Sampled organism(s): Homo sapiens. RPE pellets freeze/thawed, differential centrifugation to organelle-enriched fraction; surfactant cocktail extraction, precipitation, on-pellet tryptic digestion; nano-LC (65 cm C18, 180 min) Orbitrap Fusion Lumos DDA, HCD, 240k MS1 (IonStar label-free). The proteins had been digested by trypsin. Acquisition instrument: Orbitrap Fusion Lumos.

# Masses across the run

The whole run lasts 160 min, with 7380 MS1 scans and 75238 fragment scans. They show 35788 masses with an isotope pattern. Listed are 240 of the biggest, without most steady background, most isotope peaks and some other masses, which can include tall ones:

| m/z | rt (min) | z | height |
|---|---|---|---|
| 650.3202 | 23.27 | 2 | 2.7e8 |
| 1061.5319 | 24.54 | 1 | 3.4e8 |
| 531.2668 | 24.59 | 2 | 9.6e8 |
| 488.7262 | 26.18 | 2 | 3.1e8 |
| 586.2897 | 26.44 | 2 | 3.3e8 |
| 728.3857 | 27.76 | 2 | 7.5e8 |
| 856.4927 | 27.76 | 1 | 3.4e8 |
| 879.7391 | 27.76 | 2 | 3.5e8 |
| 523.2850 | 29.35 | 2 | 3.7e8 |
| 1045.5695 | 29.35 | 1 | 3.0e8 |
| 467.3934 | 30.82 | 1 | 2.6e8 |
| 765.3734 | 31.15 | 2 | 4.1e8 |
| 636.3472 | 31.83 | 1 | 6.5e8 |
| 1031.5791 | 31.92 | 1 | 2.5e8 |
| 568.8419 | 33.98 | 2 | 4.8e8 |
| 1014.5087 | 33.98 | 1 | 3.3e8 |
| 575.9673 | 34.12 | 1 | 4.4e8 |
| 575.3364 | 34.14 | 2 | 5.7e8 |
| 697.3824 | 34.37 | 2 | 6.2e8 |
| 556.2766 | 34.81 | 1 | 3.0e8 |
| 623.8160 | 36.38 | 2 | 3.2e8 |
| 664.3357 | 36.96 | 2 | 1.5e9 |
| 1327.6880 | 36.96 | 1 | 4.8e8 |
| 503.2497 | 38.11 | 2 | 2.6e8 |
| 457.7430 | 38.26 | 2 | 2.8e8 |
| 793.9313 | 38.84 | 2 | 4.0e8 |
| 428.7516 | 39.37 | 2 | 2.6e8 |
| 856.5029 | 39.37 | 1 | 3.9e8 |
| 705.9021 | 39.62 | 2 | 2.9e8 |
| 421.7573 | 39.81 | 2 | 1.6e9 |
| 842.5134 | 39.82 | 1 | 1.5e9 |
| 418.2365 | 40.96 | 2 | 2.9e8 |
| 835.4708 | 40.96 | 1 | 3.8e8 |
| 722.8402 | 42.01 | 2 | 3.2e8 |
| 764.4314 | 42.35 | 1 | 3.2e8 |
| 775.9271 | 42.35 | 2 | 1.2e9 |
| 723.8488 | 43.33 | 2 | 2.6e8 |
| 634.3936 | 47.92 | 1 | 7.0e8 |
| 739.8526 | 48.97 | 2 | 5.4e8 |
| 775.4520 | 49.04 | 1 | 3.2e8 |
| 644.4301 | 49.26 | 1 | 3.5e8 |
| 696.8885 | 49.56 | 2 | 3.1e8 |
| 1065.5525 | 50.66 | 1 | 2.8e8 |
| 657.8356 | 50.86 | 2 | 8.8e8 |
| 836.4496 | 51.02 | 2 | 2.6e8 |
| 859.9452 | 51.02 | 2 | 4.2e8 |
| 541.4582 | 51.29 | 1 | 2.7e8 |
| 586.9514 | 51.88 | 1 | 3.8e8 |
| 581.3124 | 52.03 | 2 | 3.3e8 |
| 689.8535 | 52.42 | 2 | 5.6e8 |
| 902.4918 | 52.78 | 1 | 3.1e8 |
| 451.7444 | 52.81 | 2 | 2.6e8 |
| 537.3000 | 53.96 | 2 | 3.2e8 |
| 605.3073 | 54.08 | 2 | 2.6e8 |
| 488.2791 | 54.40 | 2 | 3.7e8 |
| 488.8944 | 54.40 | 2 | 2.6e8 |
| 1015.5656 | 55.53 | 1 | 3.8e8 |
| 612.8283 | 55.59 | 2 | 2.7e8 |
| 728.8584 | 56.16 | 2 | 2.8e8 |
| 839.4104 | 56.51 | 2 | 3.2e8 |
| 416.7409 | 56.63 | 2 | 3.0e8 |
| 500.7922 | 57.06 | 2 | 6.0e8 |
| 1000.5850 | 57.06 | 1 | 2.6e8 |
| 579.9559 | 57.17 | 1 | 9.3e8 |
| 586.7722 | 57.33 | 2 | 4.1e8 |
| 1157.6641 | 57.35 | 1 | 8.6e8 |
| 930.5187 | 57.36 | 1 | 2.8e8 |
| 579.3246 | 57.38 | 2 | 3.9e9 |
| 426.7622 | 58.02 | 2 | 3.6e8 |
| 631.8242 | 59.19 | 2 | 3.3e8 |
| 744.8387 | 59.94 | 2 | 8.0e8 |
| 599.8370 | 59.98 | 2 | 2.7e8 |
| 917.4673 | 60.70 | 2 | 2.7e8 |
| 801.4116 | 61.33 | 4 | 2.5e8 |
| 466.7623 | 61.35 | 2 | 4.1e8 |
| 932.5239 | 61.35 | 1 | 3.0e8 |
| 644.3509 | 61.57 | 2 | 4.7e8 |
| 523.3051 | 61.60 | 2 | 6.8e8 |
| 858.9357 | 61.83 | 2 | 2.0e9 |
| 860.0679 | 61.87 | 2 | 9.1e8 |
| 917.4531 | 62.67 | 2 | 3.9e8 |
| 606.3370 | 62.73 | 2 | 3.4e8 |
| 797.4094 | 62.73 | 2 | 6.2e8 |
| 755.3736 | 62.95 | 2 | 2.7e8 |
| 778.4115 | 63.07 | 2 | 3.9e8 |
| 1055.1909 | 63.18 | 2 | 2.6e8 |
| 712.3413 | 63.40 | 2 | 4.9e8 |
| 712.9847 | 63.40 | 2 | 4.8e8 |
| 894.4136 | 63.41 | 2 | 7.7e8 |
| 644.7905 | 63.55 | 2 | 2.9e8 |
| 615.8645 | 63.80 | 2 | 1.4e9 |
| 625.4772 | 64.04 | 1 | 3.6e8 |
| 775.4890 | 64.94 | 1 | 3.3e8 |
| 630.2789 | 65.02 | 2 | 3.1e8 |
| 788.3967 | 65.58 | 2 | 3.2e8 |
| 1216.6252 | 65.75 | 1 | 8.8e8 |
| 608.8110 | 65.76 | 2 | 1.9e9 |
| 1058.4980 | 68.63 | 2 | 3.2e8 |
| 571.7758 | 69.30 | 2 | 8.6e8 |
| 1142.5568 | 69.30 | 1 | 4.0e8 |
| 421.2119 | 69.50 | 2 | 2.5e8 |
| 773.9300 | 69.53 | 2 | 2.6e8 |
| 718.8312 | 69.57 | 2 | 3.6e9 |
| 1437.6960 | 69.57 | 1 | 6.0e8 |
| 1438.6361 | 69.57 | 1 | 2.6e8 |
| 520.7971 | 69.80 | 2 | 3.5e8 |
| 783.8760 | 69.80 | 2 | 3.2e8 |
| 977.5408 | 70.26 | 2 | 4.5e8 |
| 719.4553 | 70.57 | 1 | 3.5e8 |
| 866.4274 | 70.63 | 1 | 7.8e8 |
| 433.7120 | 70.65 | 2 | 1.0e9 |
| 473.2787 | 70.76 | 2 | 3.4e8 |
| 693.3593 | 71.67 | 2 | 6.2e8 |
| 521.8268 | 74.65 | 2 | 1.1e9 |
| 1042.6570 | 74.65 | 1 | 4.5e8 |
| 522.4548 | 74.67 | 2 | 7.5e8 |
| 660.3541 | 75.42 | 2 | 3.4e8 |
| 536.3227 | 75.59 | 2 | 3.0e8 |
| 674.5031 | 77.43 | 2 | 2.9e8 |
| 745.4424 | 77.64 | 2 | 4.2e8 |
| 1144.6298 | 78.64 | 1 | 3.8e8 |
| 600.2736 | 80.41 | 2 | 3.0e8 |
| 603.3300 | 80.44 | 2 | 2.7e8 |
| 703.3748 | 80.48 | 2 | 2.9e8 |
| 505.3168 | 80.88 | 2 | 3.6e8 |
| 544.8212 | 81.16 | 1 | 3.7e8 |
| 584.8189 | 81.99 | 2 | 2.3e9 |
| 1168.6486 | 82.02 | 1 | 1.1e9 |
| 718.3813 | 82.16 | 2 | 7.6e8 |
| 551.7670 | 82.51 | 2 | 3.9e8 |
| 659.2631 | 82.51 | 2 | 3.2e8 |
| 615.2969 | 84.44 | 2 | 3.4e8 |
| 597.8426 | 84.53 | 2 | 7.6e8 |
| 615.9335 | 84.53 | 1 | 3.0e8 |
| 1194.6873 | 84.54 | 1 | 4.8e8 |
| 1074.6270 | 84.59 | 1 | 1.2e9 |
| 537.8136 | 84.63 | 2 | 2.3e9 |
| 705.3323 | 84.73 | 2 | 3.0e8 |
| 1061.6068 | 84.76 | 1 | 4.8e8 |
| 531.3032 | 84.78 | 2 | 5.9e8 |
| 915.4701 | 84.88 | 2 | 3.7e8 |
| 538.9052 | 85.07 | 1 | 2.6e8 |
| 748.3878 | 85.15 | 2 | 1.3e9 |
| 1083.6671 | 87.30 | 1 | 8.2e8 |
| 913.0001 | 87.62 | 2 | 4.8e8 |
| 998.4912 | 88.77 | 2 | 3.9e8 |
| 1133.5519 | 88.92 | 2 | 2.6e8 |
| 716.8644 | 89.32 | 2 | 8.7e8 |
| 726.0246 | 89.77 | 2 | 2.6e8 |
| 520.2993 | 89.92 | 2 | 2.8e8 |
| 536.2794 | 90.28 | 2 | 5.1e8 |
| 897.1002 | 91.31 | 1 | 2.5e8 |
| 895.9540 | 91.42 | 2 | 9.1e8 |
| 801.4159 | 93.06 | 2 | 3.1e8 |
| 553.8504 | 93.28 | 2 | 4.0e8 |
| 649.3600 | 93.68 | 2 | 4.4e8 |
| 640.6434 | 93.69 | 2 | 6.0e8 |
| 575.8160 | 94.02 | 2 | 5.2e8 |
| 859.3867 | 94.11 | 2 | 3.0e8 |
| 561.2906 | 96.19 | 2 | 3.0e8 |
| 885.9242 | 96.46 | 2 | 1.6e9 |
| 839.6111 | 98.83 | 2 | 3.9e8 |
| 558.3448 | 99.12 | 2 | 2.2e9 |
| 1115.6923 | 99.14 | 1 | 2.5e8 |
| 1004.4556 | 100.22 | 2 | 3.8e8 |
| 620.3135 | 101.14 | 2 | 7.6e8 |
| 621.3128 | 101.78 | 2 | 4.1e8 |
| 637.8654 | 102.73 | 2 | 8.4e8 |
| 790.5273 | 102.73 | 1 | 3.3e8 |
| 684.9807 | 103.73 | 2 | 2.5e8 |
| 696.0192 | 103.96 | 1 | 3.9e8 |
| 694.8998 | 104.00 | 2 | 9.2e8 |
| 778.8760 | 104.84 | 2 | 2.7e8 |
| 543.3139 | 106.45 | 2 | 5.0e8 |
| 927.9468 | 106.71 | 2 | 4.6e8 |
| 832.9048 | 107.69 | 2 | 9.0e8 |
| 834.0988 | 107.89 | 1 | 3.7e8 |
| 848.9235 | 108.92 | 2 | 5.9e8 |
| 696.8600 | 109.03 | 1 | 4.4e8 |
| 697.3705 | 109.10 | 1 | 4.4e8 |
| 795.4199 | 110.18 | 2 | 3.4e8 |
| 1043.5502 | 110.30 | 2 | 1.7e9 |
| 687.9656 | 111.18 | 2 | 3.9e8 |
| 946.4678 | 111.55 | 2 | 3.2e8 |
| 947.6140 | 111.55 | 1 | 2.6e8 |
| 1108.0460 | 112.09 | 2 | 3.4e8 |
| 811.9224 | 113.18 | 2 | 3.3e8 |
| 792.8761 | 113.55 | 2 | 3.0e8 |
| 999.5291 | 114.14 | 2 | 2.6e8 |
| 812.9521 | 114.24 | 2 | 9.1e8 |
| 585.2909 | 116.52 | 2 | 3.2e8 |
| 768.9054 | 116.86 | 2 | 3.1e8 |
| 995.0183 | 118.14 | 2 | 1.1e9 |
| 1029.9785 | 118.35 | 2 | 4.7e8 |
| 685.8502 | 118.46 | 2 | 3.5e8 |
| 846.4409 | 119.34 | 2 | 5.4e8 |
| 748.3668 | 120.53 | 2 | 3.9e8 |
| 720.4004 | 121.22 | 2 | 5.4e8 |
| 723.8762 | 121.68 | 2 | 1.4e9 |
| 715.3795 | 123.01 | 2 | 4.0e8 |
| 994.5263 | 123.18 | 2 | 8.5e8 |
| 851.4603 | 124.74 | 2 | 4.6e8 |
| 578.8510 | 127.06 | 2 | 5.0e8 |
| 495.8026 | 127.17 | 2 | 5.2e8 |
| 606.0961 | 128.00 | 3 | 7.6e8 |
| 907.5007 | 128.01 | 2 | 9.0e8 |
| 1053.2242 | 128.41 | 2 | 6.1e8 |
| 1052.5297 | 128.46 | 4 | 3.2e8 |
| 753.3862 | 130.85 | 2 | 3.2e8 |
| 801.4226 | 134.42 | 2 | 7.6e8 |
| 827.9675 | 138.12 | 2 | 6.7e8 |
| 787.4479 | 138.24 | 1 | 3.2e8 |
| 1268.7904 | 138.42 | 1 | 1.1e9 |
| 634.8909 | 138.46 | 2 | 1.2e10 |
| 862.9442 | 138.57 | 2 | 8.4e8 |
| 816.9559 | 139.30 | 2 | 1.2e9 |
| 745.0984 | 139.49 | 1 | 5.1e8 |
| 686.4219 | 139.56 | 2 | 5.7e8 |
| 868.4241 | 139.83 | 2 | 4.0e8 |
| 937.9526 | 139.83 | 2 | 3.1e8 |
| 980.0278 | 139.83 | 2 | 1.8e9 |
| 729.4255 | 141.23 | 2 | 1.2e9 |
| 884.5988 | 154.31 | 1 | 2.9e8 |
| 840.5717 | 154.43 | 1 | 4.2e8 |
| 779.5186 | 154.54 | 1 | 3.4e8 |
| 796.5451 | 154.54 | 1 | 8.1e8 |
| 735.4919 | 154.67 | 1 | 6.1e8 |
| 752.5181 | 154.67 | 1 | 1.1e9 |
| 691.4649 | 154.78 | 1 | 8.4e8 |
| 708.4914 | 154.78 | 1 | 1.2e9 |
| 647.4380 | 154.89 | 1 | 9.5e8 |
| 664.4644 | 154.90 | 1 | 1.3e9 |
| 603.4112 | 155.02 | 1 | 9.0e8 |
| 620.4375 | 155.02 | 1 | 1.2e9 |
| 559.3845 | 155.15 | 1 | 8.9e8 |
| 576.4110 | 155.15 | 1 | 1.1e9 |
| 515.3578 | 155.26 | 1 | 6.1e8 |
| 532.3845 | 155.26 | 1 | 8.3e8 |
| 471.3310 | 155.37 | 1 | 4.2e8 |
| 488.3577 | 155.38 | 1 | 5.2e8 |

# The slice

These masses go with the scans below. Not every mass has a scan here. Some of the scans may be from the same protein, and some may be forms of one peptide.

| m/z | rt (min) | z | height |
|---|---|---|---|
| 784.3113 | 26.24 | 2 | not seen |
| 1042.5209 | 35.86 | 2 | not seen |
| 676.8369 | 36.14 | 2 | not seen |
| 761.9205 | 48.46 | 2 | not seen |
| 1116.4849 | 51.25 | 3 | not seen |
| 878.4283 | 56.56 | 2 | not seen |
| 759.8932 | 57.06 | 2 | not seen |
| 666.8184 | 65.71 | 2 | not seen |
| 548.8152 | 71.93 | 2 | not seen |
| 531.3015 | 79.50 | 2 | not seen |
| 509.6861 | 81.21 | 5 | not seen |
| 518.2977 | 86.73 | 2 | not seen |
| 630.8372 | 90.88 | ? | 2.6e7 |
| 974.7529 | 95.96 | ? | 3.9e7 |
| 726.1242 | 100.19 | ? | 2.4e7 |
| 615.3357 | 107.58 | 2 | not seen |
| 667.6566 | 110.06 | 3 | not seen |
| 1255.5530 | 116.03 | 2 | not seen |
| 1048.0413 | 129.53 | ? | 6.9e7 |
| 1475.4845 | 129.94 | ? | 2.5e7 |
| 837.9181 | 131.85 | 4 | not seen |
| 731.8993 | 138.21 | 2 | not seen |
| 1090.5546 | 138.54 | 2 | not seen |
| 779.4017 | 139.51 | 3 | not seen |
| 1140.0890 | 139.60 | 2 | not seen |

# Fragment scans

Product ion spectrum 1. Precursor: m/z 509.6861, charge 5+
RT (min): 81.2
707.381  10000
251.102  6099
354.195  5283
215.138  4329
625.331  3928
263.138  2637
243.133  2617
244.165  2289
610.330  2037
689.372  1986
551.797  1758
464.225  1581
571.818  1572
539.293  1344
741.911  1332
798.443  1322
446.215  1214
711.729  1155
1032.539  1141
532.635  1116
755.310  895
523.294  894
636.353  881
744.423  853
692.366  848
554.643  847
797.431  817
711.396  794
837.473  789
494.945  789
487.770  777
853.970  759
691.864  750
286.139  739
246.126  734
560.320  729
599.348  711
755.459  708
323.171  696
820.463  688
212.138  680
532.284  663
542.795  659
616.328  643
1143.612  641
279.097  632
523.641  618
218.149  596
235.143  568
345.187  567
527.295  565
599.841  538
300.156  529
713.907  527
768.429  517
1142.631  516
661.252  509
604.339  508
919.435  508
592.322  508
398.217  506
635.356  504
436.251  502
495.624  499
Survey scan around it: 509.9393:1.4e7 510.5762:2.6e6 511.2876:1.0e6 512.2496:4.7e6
Suggested sequence: IEGLDIHFIHVKPPQLPAGHTPK
Confidence: 99%
Protein: Epoxide hydrolase 1 (EPHX1, P07099)
Peak labels: y2+ (244.17), y5+ (539.29), y6+ (610.33), y7+ (707.38), y7++ (354.20), y8+ (820.46), y10++ (523.29), y11+ (1142.63), y11++ (571.82), y17+++ (635.36), y19+++ (711.40), b2+ (243.13), b3+ (300.16), y6-H2O+ (592.32), y7-H2O+ (689.37), y7-H2O++ (345.19), b13-NH3++ (741.91), b15-H2O++ (853.97), a2+ (215.14), int. GLD (286.14), int. PPQ (323.17), int. IHF (398.22), int. PPQL (436.25), int. PAGHT (464.23), y19+++ isotope (711.73)

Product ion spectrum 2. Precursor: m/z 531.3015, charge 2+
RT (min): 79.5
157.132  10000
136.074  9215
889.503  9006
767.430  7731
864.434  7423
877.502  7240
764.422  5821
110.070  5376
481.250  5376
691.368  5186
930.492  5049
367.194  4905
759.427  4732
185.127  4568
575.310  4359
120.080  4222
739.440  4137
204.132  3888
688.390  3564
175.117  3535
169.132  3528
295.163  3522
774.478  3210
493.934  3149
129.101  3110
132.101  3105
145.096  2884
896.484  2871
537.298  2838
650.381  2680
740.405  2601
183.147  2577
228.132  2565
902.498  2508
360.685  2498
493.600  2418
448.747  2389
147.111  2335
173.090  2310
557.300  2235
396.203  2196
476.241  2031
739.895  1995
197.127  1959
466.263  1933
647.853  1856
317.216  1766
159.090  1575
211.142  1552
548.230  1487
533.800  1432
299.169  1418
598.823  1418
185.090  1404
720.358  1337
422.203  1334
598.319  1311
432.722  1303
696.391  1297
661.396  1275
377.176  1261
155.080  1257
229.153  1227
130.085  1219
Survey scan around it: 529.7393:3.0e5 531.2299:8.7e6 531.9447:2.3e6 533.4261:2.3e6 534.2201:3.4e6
Suggested sequence: ATDLRPIYI
Confidence: 99%
Protein: Guanylate kinase (GUK1, Q16774)
Peak labels: y1+ (132.10), y2+ (295.16), y5+ (661.40), y6+ (774.48), y7+ (889.50), b2+ (173.09), b5+ (557.30), b7+ (767.43), b8+ (930.49), b2-H2O+ (155.08), a2+ (145.10), a7+ (739.44), a8+ (902.50), immonium Y (136.07)

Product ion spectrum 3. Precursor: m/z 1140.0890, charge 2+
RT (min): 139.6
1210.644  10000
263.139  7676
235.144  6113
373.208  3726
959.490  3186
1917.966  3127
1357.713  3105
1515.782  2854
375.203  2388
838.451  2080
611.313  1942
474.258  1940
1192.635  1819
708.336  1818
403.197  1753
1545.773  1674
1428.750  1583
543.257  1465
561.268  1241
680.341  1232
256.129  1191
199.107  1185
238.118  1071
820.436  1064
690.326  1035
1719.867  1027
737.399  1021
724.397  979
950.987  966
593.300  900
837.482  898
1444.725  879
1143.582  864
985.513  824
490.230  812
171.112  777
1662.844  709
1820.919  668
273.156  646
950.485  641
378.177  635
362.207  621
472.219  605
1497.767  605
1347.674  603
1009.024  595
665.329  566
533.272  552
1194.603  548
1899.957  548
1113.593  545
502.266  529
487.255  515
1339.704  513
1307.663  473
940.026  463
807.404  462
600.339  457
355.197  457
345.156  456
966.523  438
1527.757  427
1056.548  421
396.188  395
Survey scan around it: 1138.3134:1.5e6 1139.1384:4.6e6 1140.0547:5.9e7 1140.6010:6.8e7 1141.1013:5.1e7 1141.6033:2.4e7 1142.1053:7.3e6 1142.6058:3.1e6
Suggested sequence: VYVPTGFSAFPFELLHTPEK
Confidence: 99%
Protein: Epoxide hydrolase 1 (EPHX1, P07099)
Peak labels: y3+ (373.21), y4+ (474.26), y5+ (611.31), y6+ (724.40), y7+ (837.48), y8+ (966.52), y9+ (1113.59), y10+ (1210.64), y11+ (1357.71), y12+ (1428.75), y13+ (1515.78), y14+ (1662.84), y15+ (1719.87), y16+ (1820.92), y17+ (1917.97), y17++ (959.49), y18++ (1009.02), b2+ (263.14), b3+ (362.21), y3-H2O+ (355.20), y5-H2O+ (593.30), y10-H2O+ (1192.64), y11-H2O+ (1339.70), y13-H2O+ (1497.77), y17-H2O+ (1899.96), y17-H2O++ (950.49), a2+ (235.14), int. PT-CO (171.11), int. PT (199.11), int. PTG-H2O (238.12), int. PTG (256.13), int. PTGF (403.20), int. PFEL (487.26), int. PTGFS (490.23), int. PTGFSA (561.27), int. PFELL (600.34), int. PFELLH (737.40), y17-H2O++ isotope (950.99)

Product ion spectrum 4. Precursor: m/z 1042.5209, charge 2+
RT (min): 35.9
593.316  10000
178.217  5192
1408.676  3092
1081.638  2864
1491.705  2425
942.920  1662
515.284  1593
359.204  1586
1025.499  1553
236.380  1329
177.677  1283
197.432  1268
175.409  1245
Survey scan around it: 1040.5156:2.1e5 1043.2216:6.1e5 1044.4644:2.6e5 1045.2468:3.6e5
Suggested sequence: KAFTEVTQTELQDPHPSR
Confidence: 60%
Protein: Isoform 2 of Voltage-gated chloride channel TMC4 (TMC4, Q7Z404-1) (or a close relative), if the peptide is right
Peak labels: y3+ (359.20), y5+ (593.32), y12+ (1408.68), b13+ (1491.71)

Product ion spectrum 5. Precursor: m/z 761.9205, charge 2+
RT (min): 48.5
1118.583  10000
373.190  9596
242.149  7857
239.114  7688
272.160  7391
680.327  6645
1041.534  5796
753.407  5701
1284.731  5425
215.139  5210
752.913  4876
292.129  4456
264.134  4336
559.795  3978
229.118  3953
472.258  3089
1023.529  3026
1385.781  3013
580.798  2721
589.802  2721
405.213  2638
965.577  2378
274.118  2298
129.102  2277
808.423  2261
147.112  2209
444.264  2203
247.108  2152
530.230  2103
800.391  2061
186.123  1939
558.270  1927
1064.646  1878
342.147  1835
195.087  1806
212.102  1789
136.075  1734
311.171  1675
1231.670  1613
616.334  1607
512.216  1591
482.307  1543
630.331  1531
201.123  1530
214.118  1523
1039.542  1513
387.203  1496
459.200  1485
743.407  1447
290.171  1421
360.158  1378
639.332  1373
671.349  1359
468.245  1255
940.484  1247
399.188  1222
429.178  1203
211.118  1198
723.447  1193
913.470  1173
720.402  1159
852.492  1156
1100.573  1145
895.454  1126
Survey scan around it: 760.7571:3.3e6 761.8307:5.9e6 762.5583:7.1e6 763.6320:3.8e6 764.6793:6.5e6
Suggested sequence: HTGYVIELQHVVK
Confidence: 99%
Protein: Glutamine--tRNA ligase (QARS1, P47897)
Peak labels: y1+ (147.11), y4+ (482.31), y6+ (723.45), y7+ (852.49), y8+ (965.58), y9+ (1064.65), y11+ (1284.73), y12+ (1385.78), b2+ (239.11), b4+ (459.20), b5+ (558.27), b6+ (671.35), b7+ (800.39), b8+ (913.47), b9+ (1041.53), b10++ (589.80), b11++ (639.33), y1-H2O+ (129.10), b8-H2O+ (895.45), b9-H2O+ (1023.53), b10-H2O++ (580.80), b11-H2O++ (630.33), a2+ (211.12), p-H2O++ (752.91), p-NH3++ (753.41), immonium Y (136.08)
Apparently also in the isolation window: QYLPNVKPDSSFK (2+, m/z 761.90): b2+ (292.13), b3+ (405.21), y4+ (468.25), y6+ (680.33), y7+ (808.42), y10+ (1118.58), y11+ (1231.67)

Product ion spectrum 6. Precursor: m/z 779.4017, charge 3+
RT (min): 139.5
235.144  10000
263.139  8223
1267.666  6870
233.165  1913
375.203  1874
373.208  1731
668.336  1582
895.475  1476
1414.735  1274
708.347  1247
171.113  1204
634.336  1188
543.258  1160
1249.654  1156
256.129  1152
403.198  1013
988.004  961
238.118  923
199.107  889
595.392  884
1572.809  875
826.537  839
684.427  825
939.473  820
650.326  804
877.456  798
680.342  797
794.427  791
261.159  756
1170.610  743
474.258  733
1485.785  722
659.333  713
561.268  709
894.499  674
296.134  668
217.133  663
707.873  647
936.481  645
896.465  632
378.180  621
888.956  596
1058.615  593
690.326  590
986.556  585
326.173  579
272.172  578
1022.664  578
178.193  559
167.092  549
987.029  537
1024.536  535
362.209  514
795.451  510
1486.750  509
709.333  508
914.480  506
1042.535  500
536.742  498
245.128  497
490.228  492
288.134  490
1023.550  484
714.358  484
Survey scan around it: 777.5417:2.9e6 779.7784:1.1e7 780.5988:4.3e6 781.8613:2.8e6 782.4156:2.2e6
Compared with scan 3, this peptide measures about 57.02 Da heavier. Shared peaks include that scan's b2+, b3+, y3+ and y4+. Moved by the same mass: scan 3's y5+ to 668.34, y7+ to 894.50, y8+ to 1023.55, y9+ to 1170.61, y10+ to 1267.67.
Suggested sequence: VYVPTGFSAFPFELLH[+57.0215]TPEK
Confidence: 90%
Protein: Epoxide hydrolase 1 (EPHX1, P07099)
Peak labels: y3+ (373.21), y4+ (474.26), y5+ (668.34), y7+ (894.50), y8+ (1023.55), y9+ (1170.61), y10+ (1267.67), y10++ (634.34), y11+ (1414.74), y11++ (707.87), y12+ (1485.79), y13+ (1572.81), y15++ (888.96), y16++ (939.47), y17++ (988.00), b2+ (263.14), b3+ (362.21), y5-H2O+ (650.33), y10-H2O+ (1249.65), b2-H2O+ (245.13), a2+ (235.14), int. PT-CO (171.11), int. PT (199.11), int. PTG-H2O (238.12), int. PTG (256.13), int. H[+57.0215]T (296.13), int. PTGF (403.20), int. PTGFS (490.23), int. PTGFSA (561.27)

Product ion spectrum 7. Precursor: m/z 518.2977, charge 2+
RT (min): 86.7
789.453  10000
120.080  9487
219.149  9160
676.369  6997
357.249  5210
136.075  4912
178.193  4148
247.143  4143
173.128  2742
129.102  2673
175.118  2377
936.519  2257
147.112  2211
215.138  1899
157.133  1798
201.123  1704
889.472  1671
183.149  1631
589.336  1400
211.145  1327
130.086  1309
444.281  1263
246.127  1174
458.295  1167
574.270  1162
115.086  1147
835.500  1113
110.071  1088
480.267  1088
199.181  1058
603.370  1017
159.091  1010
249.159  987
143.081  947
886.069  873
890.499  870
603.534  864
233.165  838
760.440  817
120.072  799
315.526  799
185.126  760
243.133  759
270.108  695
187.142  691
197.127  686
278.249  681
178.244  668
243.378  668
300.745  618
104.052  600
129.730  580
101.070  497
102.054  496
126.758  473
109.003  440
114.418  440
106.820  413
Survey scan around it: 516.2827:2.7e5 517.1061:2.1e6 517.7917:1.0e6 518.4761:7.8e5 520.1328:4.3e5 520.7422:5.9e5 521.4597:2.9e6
Suggested sequence: VFLSMTPLK
Confidence: 99%
Protein: Sideroflexin-4 (SFXN4, Q6P4A7)
Peak labels: y1+ (147.11), y3+ (357.25), y4+ (458.30), y5+ (589.34), y6+ (676.37), y7+ (789.45), y8+ (936.52), b2+ (247.14), y1-H2O+ (129.10), y1-NH3+ (130.09), a2+ (219.15), int. LS-CO (173.13), int. PL-CO (183.15), int. LS (201.12), int. PL (211.15), immonium M (104.05), immonium F (120.08)

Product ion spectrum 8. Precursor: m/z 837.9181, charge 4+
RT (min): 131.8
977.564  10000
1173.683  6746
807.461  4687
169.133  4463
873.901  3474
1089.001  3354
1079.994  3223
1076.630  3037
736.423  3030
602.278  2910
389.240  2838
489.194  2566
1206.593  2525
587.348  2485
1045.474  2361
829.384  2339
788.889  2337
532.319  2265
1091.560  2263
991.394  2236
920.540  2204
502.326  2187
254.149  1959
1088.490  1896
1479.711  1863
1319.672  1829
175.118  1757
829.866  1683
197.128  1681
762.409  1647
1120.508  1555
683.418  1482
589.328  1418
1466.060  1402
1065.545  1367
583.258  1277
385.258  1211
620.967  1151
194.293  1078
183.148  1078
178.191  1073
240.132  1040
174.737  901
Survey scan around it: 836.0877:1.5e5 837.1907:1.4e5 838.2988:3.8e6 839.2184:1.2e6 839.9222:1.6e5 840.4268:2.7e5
Suggested sequence: GYMHIQC[+57.0215]TKPDTVGSALNDSPVGLAAYILEK
Confidence: 90%
Protein: Epoxide hydrolase 1 (EPHX1, P07099)
Peak labels: y3+ (389.24), y4+ (502.33), y6+ (736.42), y7+ (807.46), y8+ (920.54), y9+ (977.56), y10+ (1076.63), y11+ (1173.68), y11++ (587.35), b4+ (489.19), b5+ (602.28), b16++ (873.90), b20++ (1088.49), b15-H2O++ (829.38), b15-NH3++ (829.87), b20-NH3++ (1079.99), int. PV-CO (169.13), int. PV (197.13), int. PVG (254.15), b20++ isotope (1089.00)

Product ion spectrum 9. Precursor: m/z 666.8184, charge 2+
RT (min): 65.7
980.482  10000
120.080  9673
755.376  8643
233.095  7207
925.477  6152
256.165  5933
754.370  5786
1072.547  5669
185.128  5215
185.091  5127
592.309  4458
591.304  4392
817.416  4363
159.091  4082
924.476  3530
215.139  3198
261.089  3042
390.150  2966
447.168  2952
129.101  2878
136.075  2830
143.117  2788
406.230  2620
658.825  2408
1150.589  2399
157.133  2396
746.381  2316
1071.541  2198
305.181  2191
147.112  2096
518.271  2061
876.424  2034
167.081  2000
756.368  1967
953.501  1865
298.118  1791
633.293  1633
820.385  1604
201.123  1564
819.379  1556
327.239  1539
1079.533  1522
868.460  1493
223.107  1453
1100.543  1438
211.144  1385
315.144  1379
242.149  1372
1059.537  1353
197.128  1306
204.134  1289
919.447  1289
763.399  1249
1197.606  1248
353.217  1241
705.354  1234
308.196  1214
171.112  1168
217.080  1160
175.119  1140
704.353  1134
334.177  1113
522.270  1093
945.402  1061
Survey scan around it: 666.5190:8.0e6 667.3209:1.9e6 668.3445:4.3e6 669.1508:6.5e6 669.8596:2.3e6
Suggested sequence: no confident match
Part of the spectrum fits: EMFGLYGQTTGK (2+, m/z 666.32): y1+ (147.11), y2+ (204.13), b2+ (261.09), y3+ (305.18), y4+ (406.23), y7+ (754.37), y9+ (924.48), y10+ (1071.54)

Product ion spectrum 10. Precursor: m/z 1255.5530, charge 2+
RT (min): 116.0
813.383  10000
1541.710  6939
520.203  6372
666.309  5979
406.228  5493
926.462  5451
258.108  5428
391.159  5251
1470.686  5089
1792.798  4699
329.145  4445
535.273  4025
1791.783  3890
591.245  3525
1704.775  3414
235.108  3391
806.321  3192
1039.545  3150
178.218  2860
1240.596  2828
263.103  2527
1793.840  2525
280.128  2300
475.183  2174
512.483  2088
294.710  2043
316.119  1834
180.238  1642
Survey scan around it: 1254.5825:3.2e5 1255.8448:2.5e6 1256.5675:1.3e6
Suggested sequence: DFQEAQSYADDNSLLFMETSAK
Confidence: 99%
Protein: Ras-related protein Rab-5A (RAB5A, P20339)
Peak labels: y4+ (406.23), y5+ (535.27), y6+ (666.31), y7+ (813.38), y8+ (926.46), y9+ (1039.55), y13+ (1470.69), y14+ (1541.71), y15+ (1704.78), y16+ (1791.78), b2+ (263.10), b3+ (391.16), b4+ (520.20), b5+ (591.25), b7+ (806.32), a2+ (235.11), int. QE (258.11), int. QEA (329.15), y16+ isotope (1792.80)

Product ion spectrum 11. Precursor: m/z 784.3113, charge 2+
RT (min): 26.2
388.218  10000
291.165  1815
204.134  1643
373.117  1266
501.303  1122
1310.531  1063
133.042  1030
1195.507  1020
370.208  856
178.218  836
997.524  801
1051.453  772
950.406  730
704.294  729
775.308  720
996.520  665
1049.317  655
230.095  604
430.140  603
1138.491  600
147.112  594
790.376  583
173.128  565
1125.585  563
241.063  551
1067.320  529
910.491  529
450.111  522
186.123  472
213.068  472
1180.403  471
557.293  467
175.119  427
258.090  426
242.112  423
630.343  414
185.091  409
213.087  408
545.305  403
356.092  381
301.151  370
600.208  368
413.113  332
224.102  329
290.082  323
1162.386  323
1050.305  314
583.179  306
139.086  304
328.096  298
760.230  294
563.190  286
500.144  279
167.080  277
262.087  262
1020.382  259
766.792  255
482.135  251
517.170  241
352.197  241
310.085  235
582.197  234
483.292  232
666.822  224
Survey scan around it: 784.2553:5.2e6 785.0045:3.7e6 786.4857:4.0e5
Suggested sequence: C[+57.0215]PDGSTC[+57.0215]C[+57.0215]ELPSGK
Confidence: 99%
Protein: Progranulin (GRN, P28799)
Peak labels: y1+ (147.11), y2+ (204.13), y3+ (291.17), y4+ (388.22), y5+ (501.30), y6+ (630.34), y7+ (790.38), y8+ (950.41), y9+ (1051.45), y10+ (1138.49), y11+ (1195.51), y12+ (1310.53), y13++ (704.29), b2+ (258.09), b3+ (373.12), b4+ (430.14), b5+ (517.17), b9+ (1067.32), b10+ (1180.40), y2-H2O+ (186.12), y4-H2O+ (370.21), y5-H2O+ (483.29), b6-H2O+ (600.21), b7-H2O+ (760.23), b9-H2O+ (1049.32), b10-H2O+ (1162.39), a1+ (133.04), a2+ (230.10), p-H2O++ (775.31), int. PS-H2O (167.08), int. PS (185.09), int. PD (213.09), int. PSG-H2O (224.10), int. PSG (242.11), int. TC[+57.0215] (262.09), int. C[+57.0215]E (290.08), int. C[+57.0215]C[+57.0215]E (450.11), int. C[+57.0215]C[+57.0215]EL (563.19)

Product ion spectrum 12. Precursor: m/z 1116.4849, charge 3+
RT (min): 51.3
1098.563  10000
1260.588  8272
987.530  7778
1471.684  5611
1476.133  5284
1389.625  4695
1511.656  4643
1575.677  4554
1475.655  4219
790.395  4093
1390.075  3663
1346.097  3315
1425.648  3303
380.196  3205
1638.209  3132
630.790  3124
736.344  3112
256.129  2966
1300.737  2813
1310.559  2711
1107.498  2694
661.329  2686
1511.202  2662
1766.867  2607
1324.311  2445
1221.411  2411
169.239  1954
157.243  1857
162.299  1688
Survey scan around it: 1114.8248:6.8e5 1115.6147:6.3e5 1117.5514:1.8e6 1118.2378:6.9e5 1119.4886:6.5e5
Suggested sequence: TPGAATASASGAAEDGAC[+57.0215]GC[+57.0215]LPNPGTFEEC[+57.0215]HRK
Confidence: 60%
Protein: Mitochondrial import receptor subunit TOM40 homolog (TOMM40, O96008), if the peptide is right
Peak labels: y10+ (1260.59), y10++ (630.79), y12+ (1471.68), y12++ (736.34), y24++ (1310.56), y25++ (1346.10), y28++ (1475.66), b3+ (256.13), b5-H2O+ (380.20)

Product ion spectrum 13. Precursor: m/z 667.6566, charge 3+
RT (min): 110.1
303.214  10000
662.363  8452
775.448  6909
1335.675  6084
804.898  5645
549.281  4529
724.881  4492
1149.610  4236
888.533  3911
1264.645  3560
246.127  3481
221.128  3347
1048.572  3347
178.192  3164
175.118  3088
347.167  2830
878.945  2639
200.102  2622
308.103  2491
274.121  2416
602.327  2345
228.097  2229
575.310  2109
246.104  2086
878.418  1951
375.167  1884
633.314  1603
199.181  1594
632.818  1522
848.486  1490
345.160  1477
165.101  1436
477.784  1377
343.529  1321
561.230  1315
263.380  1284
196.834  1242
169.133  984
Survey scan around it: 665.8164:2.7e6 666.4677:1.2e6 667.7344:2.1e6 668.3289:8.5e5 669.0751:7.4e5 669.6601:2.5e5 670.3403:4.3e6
Suggested sequence: SGTFC[+57.0215]LADTC[+57.0215]LLLMDKR
Confidence: 99%
Protein: Tyrosine-protein phosphatase non-receptor type 1 (PTPN1, P18031)
Peak labels: y1+ (175.12), y2+ (303.21), y4+ (549.28), y5+ (662.36), y6+ (775.45), y7+ (888.53), y8+ (1048.57), y9+ (1149.61), y9++ (575.31), y10+ (1264.65), y10++ (632.82), y11+ (1335.68), y12++ (724.88), y13++ (804.90), b3-H2O+ (228.10), b4-H2O+ (375.17), int. C[+57.0215]L-CO (246.13), int. C[+57.0215]L (274.12), int. FC[+57.0215] (308.10), int. C[+57.0215]LA (345.16)

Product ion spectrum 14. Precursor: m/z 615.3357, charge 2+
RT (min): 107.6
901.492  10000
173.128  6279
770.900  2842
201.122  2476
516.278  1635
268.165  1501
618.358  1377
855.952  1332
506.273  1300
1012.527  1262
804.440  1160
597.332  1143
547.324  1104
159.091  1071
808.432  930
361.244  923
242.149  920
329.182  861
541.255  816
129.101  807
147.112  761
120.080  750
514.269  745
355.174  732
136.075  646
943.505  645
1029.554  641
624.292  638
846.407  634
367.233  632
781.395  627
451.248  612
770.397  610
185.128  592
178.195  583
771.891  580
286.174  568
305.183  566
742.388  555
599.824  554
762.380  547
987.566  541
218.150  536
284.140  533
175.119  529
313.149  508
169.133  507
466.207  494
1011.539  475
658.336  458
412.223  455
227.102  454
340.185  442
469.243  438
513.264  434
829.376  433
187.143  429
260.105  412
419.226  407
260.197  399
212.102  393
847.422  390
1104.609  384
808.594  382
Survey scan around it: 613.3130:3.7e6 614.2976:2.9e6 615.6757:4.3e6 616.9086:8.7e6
Suggested sequence: SLQPWAWTLK
Confidence: 99%
Protein: Isoform 2 of Voltage-gated chloride channel TMC4 (TMC4, Q7Z404-1) (or a close relative)
Peak labels: y1+ (147.11), y2+ (260.20), y3+ (361.24), y4+ (547.32), y5+ (618.36), y6+ (804.44), y7+ (901.49), y7++ (451.25), y8+ (1029.55), b2+ (201.12), b3+ (329.18), y1-H2O+ (129.10), y8-H2O+ (1011.54), y8-NH3+ (1012.53), y8-H2O++ (506.27), a2+ (173.13), int. LQ (242.15), int. PW (284.14), int. PWA (355.17), int. PWAW (541.26), immonium W (159.09)

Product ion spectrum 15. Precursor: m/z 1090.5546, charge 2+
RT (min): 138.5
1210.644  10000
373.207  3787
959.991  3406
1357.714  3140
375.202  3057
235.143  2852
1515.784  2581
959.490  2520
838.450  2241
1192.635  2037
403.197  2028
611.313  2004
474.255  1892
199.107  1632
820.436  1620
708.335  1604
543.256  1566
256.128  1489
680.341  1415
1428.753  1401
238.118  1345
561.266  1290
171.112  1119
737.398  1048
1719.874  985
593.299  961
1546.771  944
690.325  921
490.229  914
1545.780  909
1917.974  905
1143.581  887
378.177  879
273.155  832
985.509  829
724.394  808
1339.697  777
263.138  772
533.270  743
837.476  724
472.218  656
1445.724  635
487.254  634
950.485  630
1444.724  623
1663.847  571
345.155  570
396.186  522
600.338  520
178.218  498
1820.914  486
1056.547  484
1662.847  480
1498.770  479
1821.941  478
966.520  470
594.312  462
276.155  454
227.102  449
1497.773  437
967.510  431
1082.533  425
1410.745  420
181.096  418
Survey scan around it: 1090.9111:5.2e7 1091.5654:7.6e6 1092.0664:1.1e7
Against scan 3, the neutral mass is about 99.07 Da lighter. Shared peaks include scan 3's y11+, y12+, y13+, y14+, y15+, y16+, y17+ and y17++. Shifted by that mass: that scan's b3+ to 263.14 (b2+ here).
Suggested sequence: YVPTGFSAFPFELLHTPEK
Confidence: 99%
Protein: Epoxide hydrolase 1 (EPHX1, P07099)
Peak labels: y2+ (276.16), y3+ (373.21), y4+ (474.26), y5+ (611.31), y6+ (724.39), y7+ (837.48), y8+ (966.52), y10+ (1210.64), y11+ (1357.71), y12+ (1428.75), y13+ (1515.78), y14+ (1662.85), y15+ (1719.87), y16+ (1820.91), y17+ (1917.97), y17++ (959.49), b2+ (263.14), y5-H2O+ (593.30), y10-H2O+ (1192.64), y11-H2O+ (1339.70), y12-H2O+ (1410.75), y13-H2O+ (1497.77), y17-H2O++ (950.49), a2+ (235.14), int. PT-CO (171.11), int. PT-H2O (181.10), int. PT (199.11), int. PE (227.10), int. PTG-H2O (238.12), int. PTG (256.13), int. PTGF (403.20), int. PFEL (487.25), int. PTGFS (490.23), int. PTGFSA (561.27), int. PFELL (600.34), int. PFELLH (737.40), y17++ isotope (959.99), y13-H2O+ isotope (1498.77), y14+ isotope (1663.85)

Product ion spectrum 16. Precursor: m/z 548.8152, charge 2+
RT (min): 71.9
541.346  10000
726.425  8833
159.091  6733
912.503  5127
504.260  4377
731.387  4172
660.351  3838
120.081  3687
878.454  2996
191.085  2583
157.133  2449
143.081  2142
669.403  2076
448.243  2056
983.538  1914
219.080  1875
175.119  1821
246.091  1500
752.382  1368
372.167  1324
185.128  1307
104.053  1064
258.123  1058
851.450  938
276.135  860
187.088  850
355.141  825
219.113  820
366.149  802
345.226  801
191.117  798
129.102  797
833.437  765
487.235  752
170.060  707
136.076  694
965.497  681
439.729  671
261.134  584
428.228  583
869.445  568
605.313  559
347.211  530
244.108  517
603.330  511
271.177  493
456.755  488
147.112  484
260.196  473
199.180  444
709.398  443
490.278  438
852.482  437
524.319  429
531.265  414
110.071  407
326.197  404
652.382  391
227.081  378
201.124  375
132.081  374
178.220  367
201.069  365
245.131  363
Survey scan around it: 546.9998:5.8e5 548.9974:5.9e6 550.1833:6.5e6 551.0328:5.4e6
Suggested sequence: LAWGQPVGLR
Confidence: 99%
Protein: Glutamine--tRNA ligase (QARS1, P47897)
Peak labels: y1+ (175.12), y3+ (345.23), y5+ (541.35), y5++ (271.18), y6+ (669.40), y7+ (726.43), y8+ (912.50), y8++ (456.76), y9+ (983.54), b2+ (185.13), b4+ (428.23), y5-NH3+ (524.32), y6-NH3+ (652.38), y7-NH3+ (709.40), y8-NH3++ (448.24), a2+ (157.13), int. WG (244.11), int. AW (258.12), int. WGQ (372.17), immonium W (159.09)

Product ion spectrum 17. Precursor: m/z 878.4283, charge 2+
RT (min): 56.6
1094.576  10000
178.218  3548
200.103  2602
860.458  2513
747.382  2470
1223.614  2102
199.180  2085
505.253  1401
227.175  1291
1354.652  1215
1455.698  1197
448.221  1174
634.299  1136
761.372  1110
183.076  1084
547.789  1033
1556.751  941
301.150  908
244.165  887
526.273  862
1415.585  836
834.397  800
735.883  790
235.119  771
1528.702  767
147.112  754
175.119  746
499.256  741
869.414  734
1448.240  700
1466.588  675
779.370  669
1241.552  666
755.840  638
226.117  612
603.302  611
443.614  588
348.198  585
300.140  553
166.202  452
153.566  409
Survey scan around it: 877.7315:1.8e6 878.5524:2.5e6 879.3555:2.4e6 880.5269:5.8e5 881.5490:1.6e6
Suggested sequence: AQTTMEPHLLEAC[+57.0215]VR
Confidence: 99%
Protein: Glutamine--tRNA ligase (QARS1, P47897)
Peak labels: y1+ (175.12), y4+ (505.25), y5+ (634.30), y6+ (747.38), y7+ (860.46), y9+ (1094.58), y9++ (547.79), y10+ (1223.61), y11+ (1354.65), y12+ (1455.70), y13+ (1556.75), b2+ (200.10), b3+ (301.15), y10-H2O++ (603.30), y14-NH3++ (834.40), b2-NH3+ (183.08), p-H2O++ (869.41), int. LL-CO (199.18), int. LL (227.18), int. PH (235.12)

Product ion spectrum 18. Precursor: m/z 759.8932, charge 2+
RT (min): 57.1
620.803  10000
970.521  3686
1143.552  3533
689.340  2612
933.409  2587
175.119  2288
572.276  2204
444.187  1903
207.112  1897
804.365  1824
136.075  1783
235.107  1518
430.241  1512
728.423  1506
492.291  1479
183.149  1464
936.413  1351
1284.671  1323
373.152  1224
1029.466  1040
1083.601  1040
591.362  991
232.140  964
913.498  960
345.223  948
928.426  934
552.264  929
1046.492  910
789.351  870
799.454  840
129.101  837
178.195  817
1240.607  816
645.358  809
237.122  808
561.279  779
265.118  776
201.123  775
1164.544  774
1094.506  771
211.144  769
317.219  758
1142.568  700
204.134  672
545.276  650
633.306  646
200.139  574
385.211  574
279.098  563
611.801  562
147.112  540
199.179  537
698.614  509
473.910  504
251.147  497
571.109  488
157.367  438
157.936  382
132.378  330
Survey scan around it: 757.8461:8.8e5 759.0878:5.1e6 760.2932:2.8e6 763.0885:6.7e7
Suggested sequence: AYSNLGNAHVFLGR
Confidence: 99%
Protein: G-protein-signaling modulator 1 (GPSM1, Q86YR5)
Peak labels: y1+ (175.12), y2+ (232.14), y3+ (345.22), y4+ (492.29), y5+ (591.36), y6+ (728.42), y7+ (799.45), y8+ (913.50), y9+ (970.52), y10+ (1083.60), y12+ (1284.67), b2+ (235.11), b9+ (928.43), a2+ (207.11), immonium Y (136.08)
Apparently also in the isolation window: YDPPLEDGAMPSAR (2+, m/z 759.85): b2+ (279.10), y4+ (430.24), y5+ (561.28), y7+ (689.34), y8+ (804.37), y9+ (933.41), y10+ (1046.49)

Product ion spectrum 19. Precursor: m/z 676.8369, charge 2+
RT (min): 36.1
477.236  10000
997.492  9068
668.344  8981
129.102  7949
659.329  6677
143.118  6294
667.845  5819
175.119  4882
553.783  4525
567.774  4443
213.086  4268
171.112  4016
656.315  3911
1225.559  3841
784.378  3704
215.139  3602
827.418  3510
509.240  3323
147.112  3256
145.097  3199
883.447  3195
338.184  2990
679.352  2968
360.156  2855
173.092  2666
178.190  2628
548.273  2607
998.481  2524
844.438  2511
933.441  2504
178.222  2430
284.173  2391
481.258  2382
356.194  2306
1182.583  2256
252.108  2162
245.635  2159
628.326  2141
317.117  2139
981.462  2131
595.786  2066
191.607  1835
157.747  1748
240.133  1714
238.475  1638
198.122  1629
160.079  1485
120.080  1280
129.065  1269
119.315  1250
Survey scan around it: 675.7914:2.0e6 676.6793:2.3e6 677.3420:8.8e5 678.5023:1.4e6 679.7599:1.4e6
Suggested sequence: GLSNHFQVNHTV
Confidence: 99%
Protein: Mitochondrial import receptor subunit TOM40 homolog (TOMM40, O96008)
Peak labels: y3+ (356.19), y7+ (844.44), y9++ (548.27), y10+ (1182.58), b2+ (171.11), b5+ (509.24), b6+ (656.32), b7+ (784.38), b8+ (883.45), b9+ (997.49), b10++ (567.77), y3-H2O+ (338.18), y6-H2O+ (679.35), y7-NH3+ (827.42), b3-H2O+ (240.13), a2+ (143.12), a5+ (481.26), a6+ (628.33), p-H2O++ (667.85), immonium F (120.08), p-H2O++ isotope (668.34)

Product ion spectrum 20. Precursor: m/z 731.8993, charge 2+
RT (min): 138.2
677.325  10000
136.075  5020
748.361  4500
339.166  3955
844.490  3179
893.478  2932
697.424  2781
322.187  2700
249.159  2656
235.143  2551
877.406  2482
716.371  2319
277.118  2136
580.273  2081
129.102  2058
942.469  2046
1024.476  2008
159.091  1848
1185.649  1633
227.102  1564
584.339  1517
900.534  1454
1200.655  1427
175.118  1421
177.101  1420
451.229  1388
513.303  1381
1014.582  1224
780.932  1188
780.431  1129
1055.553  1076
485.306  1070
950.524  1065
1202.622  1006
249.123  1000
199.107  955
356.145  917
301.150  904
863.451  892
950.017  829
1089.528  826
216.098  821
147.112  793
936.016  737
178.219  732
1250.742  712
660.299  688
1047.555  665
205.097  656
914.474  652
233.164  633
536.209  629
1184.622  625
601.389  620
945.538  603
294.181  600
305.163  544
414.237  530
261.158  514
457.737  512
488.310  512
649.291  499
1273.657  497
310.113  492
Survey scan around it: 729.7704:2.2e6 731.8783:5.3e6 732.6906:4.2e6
Suggested sequence: YVWNGELLDIIK
Confidence: 99%
Protein: Polyphosphoinositide phosphatase (FIG4, Q92562)
Peak labels: y1+ (147.11), y4+ (488.31), y5+ (601.39), y8+ (900.53), y9+ (1014.58), y10+ (1200.66), y1-H2O+ (129.10), a2+ (235.14), immonium Y (136.08), immonium W (159.09)
Apparently also in the isolation window: KGDLVAIFPPVLHGDPEIFEAPEEFR (4+, m/z 731.38): y1+ (175.12), b3+ (301.15), y2+ (322.19), y3+ (451.23), b5+ (513.30), y4+ (580.27), b6+ (584.34), y5+ (677.33), b7+ (697.42), y6+ (748.36), b8+ (844.49), y7+ (877.41), b12+ (1250.74)

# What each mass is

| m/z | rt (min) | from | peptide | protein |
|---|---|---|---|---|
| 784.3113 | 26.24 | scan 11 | C[+57.0215]PDGSTC[+57.0215]C[+57.0215]ELPSGK | GRN |
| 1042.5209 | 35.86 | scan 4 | KAFTEVTQTELQDPHPSR (uncertain) | TMC4 (or a close relative), if the peptide is right |
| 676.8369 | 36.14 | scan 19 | GLSNHFQVNHTV | TOMM40 |
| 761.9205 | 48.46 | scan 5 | HTGYVIELQHVVK | QARS1 |
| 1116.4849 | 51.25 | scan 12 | TPGAATASASGAAEDGAC[+57.0215]GC[+57.0215]LPNPGTFEEC[+57.0215]HRK (uncertain) | TOMM40, if the peptide is right |
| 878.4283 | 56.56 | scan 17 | AQTTMEPHLLEAC[+57.0215]VR | QARS1 |
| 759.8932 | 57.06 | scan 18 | AYSNLGNAHVFLGR | GPSM1 |
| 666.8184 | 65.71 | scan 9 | not assigned | - |
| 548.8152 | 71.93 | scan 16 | LAWGQPVGLR | QARS1 |
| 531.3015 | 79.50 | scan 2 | ATDLRPIYI | GUK1 |
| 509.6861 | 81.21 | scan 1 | IEGLDIHFIHVKPPQLPAGHTPK | EPHX1 |
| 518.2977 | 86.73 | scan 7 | VFLSMTPLK | SFXN4 |
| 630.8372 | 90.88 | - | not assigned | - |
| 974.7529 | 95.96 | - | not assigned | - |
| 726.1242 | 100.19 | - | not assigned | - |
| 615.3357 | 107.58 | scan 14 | SLQPWAWTLK | TMC4 (or a close relative) |
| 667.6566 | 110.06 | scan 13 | SGTFC[+57.0215]LADTC[+57.0215]LLLMDKR | PTPN1 |
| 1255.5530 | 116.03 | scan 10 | DFQEAQSYADDNSLLFMETSAK | RAB5A |
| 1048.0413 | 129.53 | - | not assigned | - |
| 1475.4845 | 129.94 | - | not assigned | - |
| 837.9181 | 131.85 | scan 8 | GYMHIQC[+57.0215]TKPDTVGSALNDSPVGLAAYILEK | EPHX1 |
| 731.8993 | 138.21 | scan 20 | YVWNGELLDIIK | FIG4 |
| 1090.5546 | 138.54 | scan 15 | YVPTGFSAFPFELLHTPEK | EPHX1 |
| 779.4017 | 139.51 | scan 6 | VYVPTGFSAFPFELLH[+57.0215]TPEK | EPHX1 |
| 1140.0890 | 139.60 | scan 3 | VYVPTGFSAFPFELLHTPEK | EPHX1 |

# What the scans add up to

- Scans 1, 3, 6, 8 and 15: 4 peptides of Epoxide hydrolase 1 (EPHX1, P07099). These scans cover residues 120-142, 298-328 and 392-411 of its 455 residues.
- Scans 5, 16 and 17: 3 peptides of Glutamine--tRNA ligase (QARS1, P47897). These scans cover residues 544-558 and 630-652 of its 775 residues.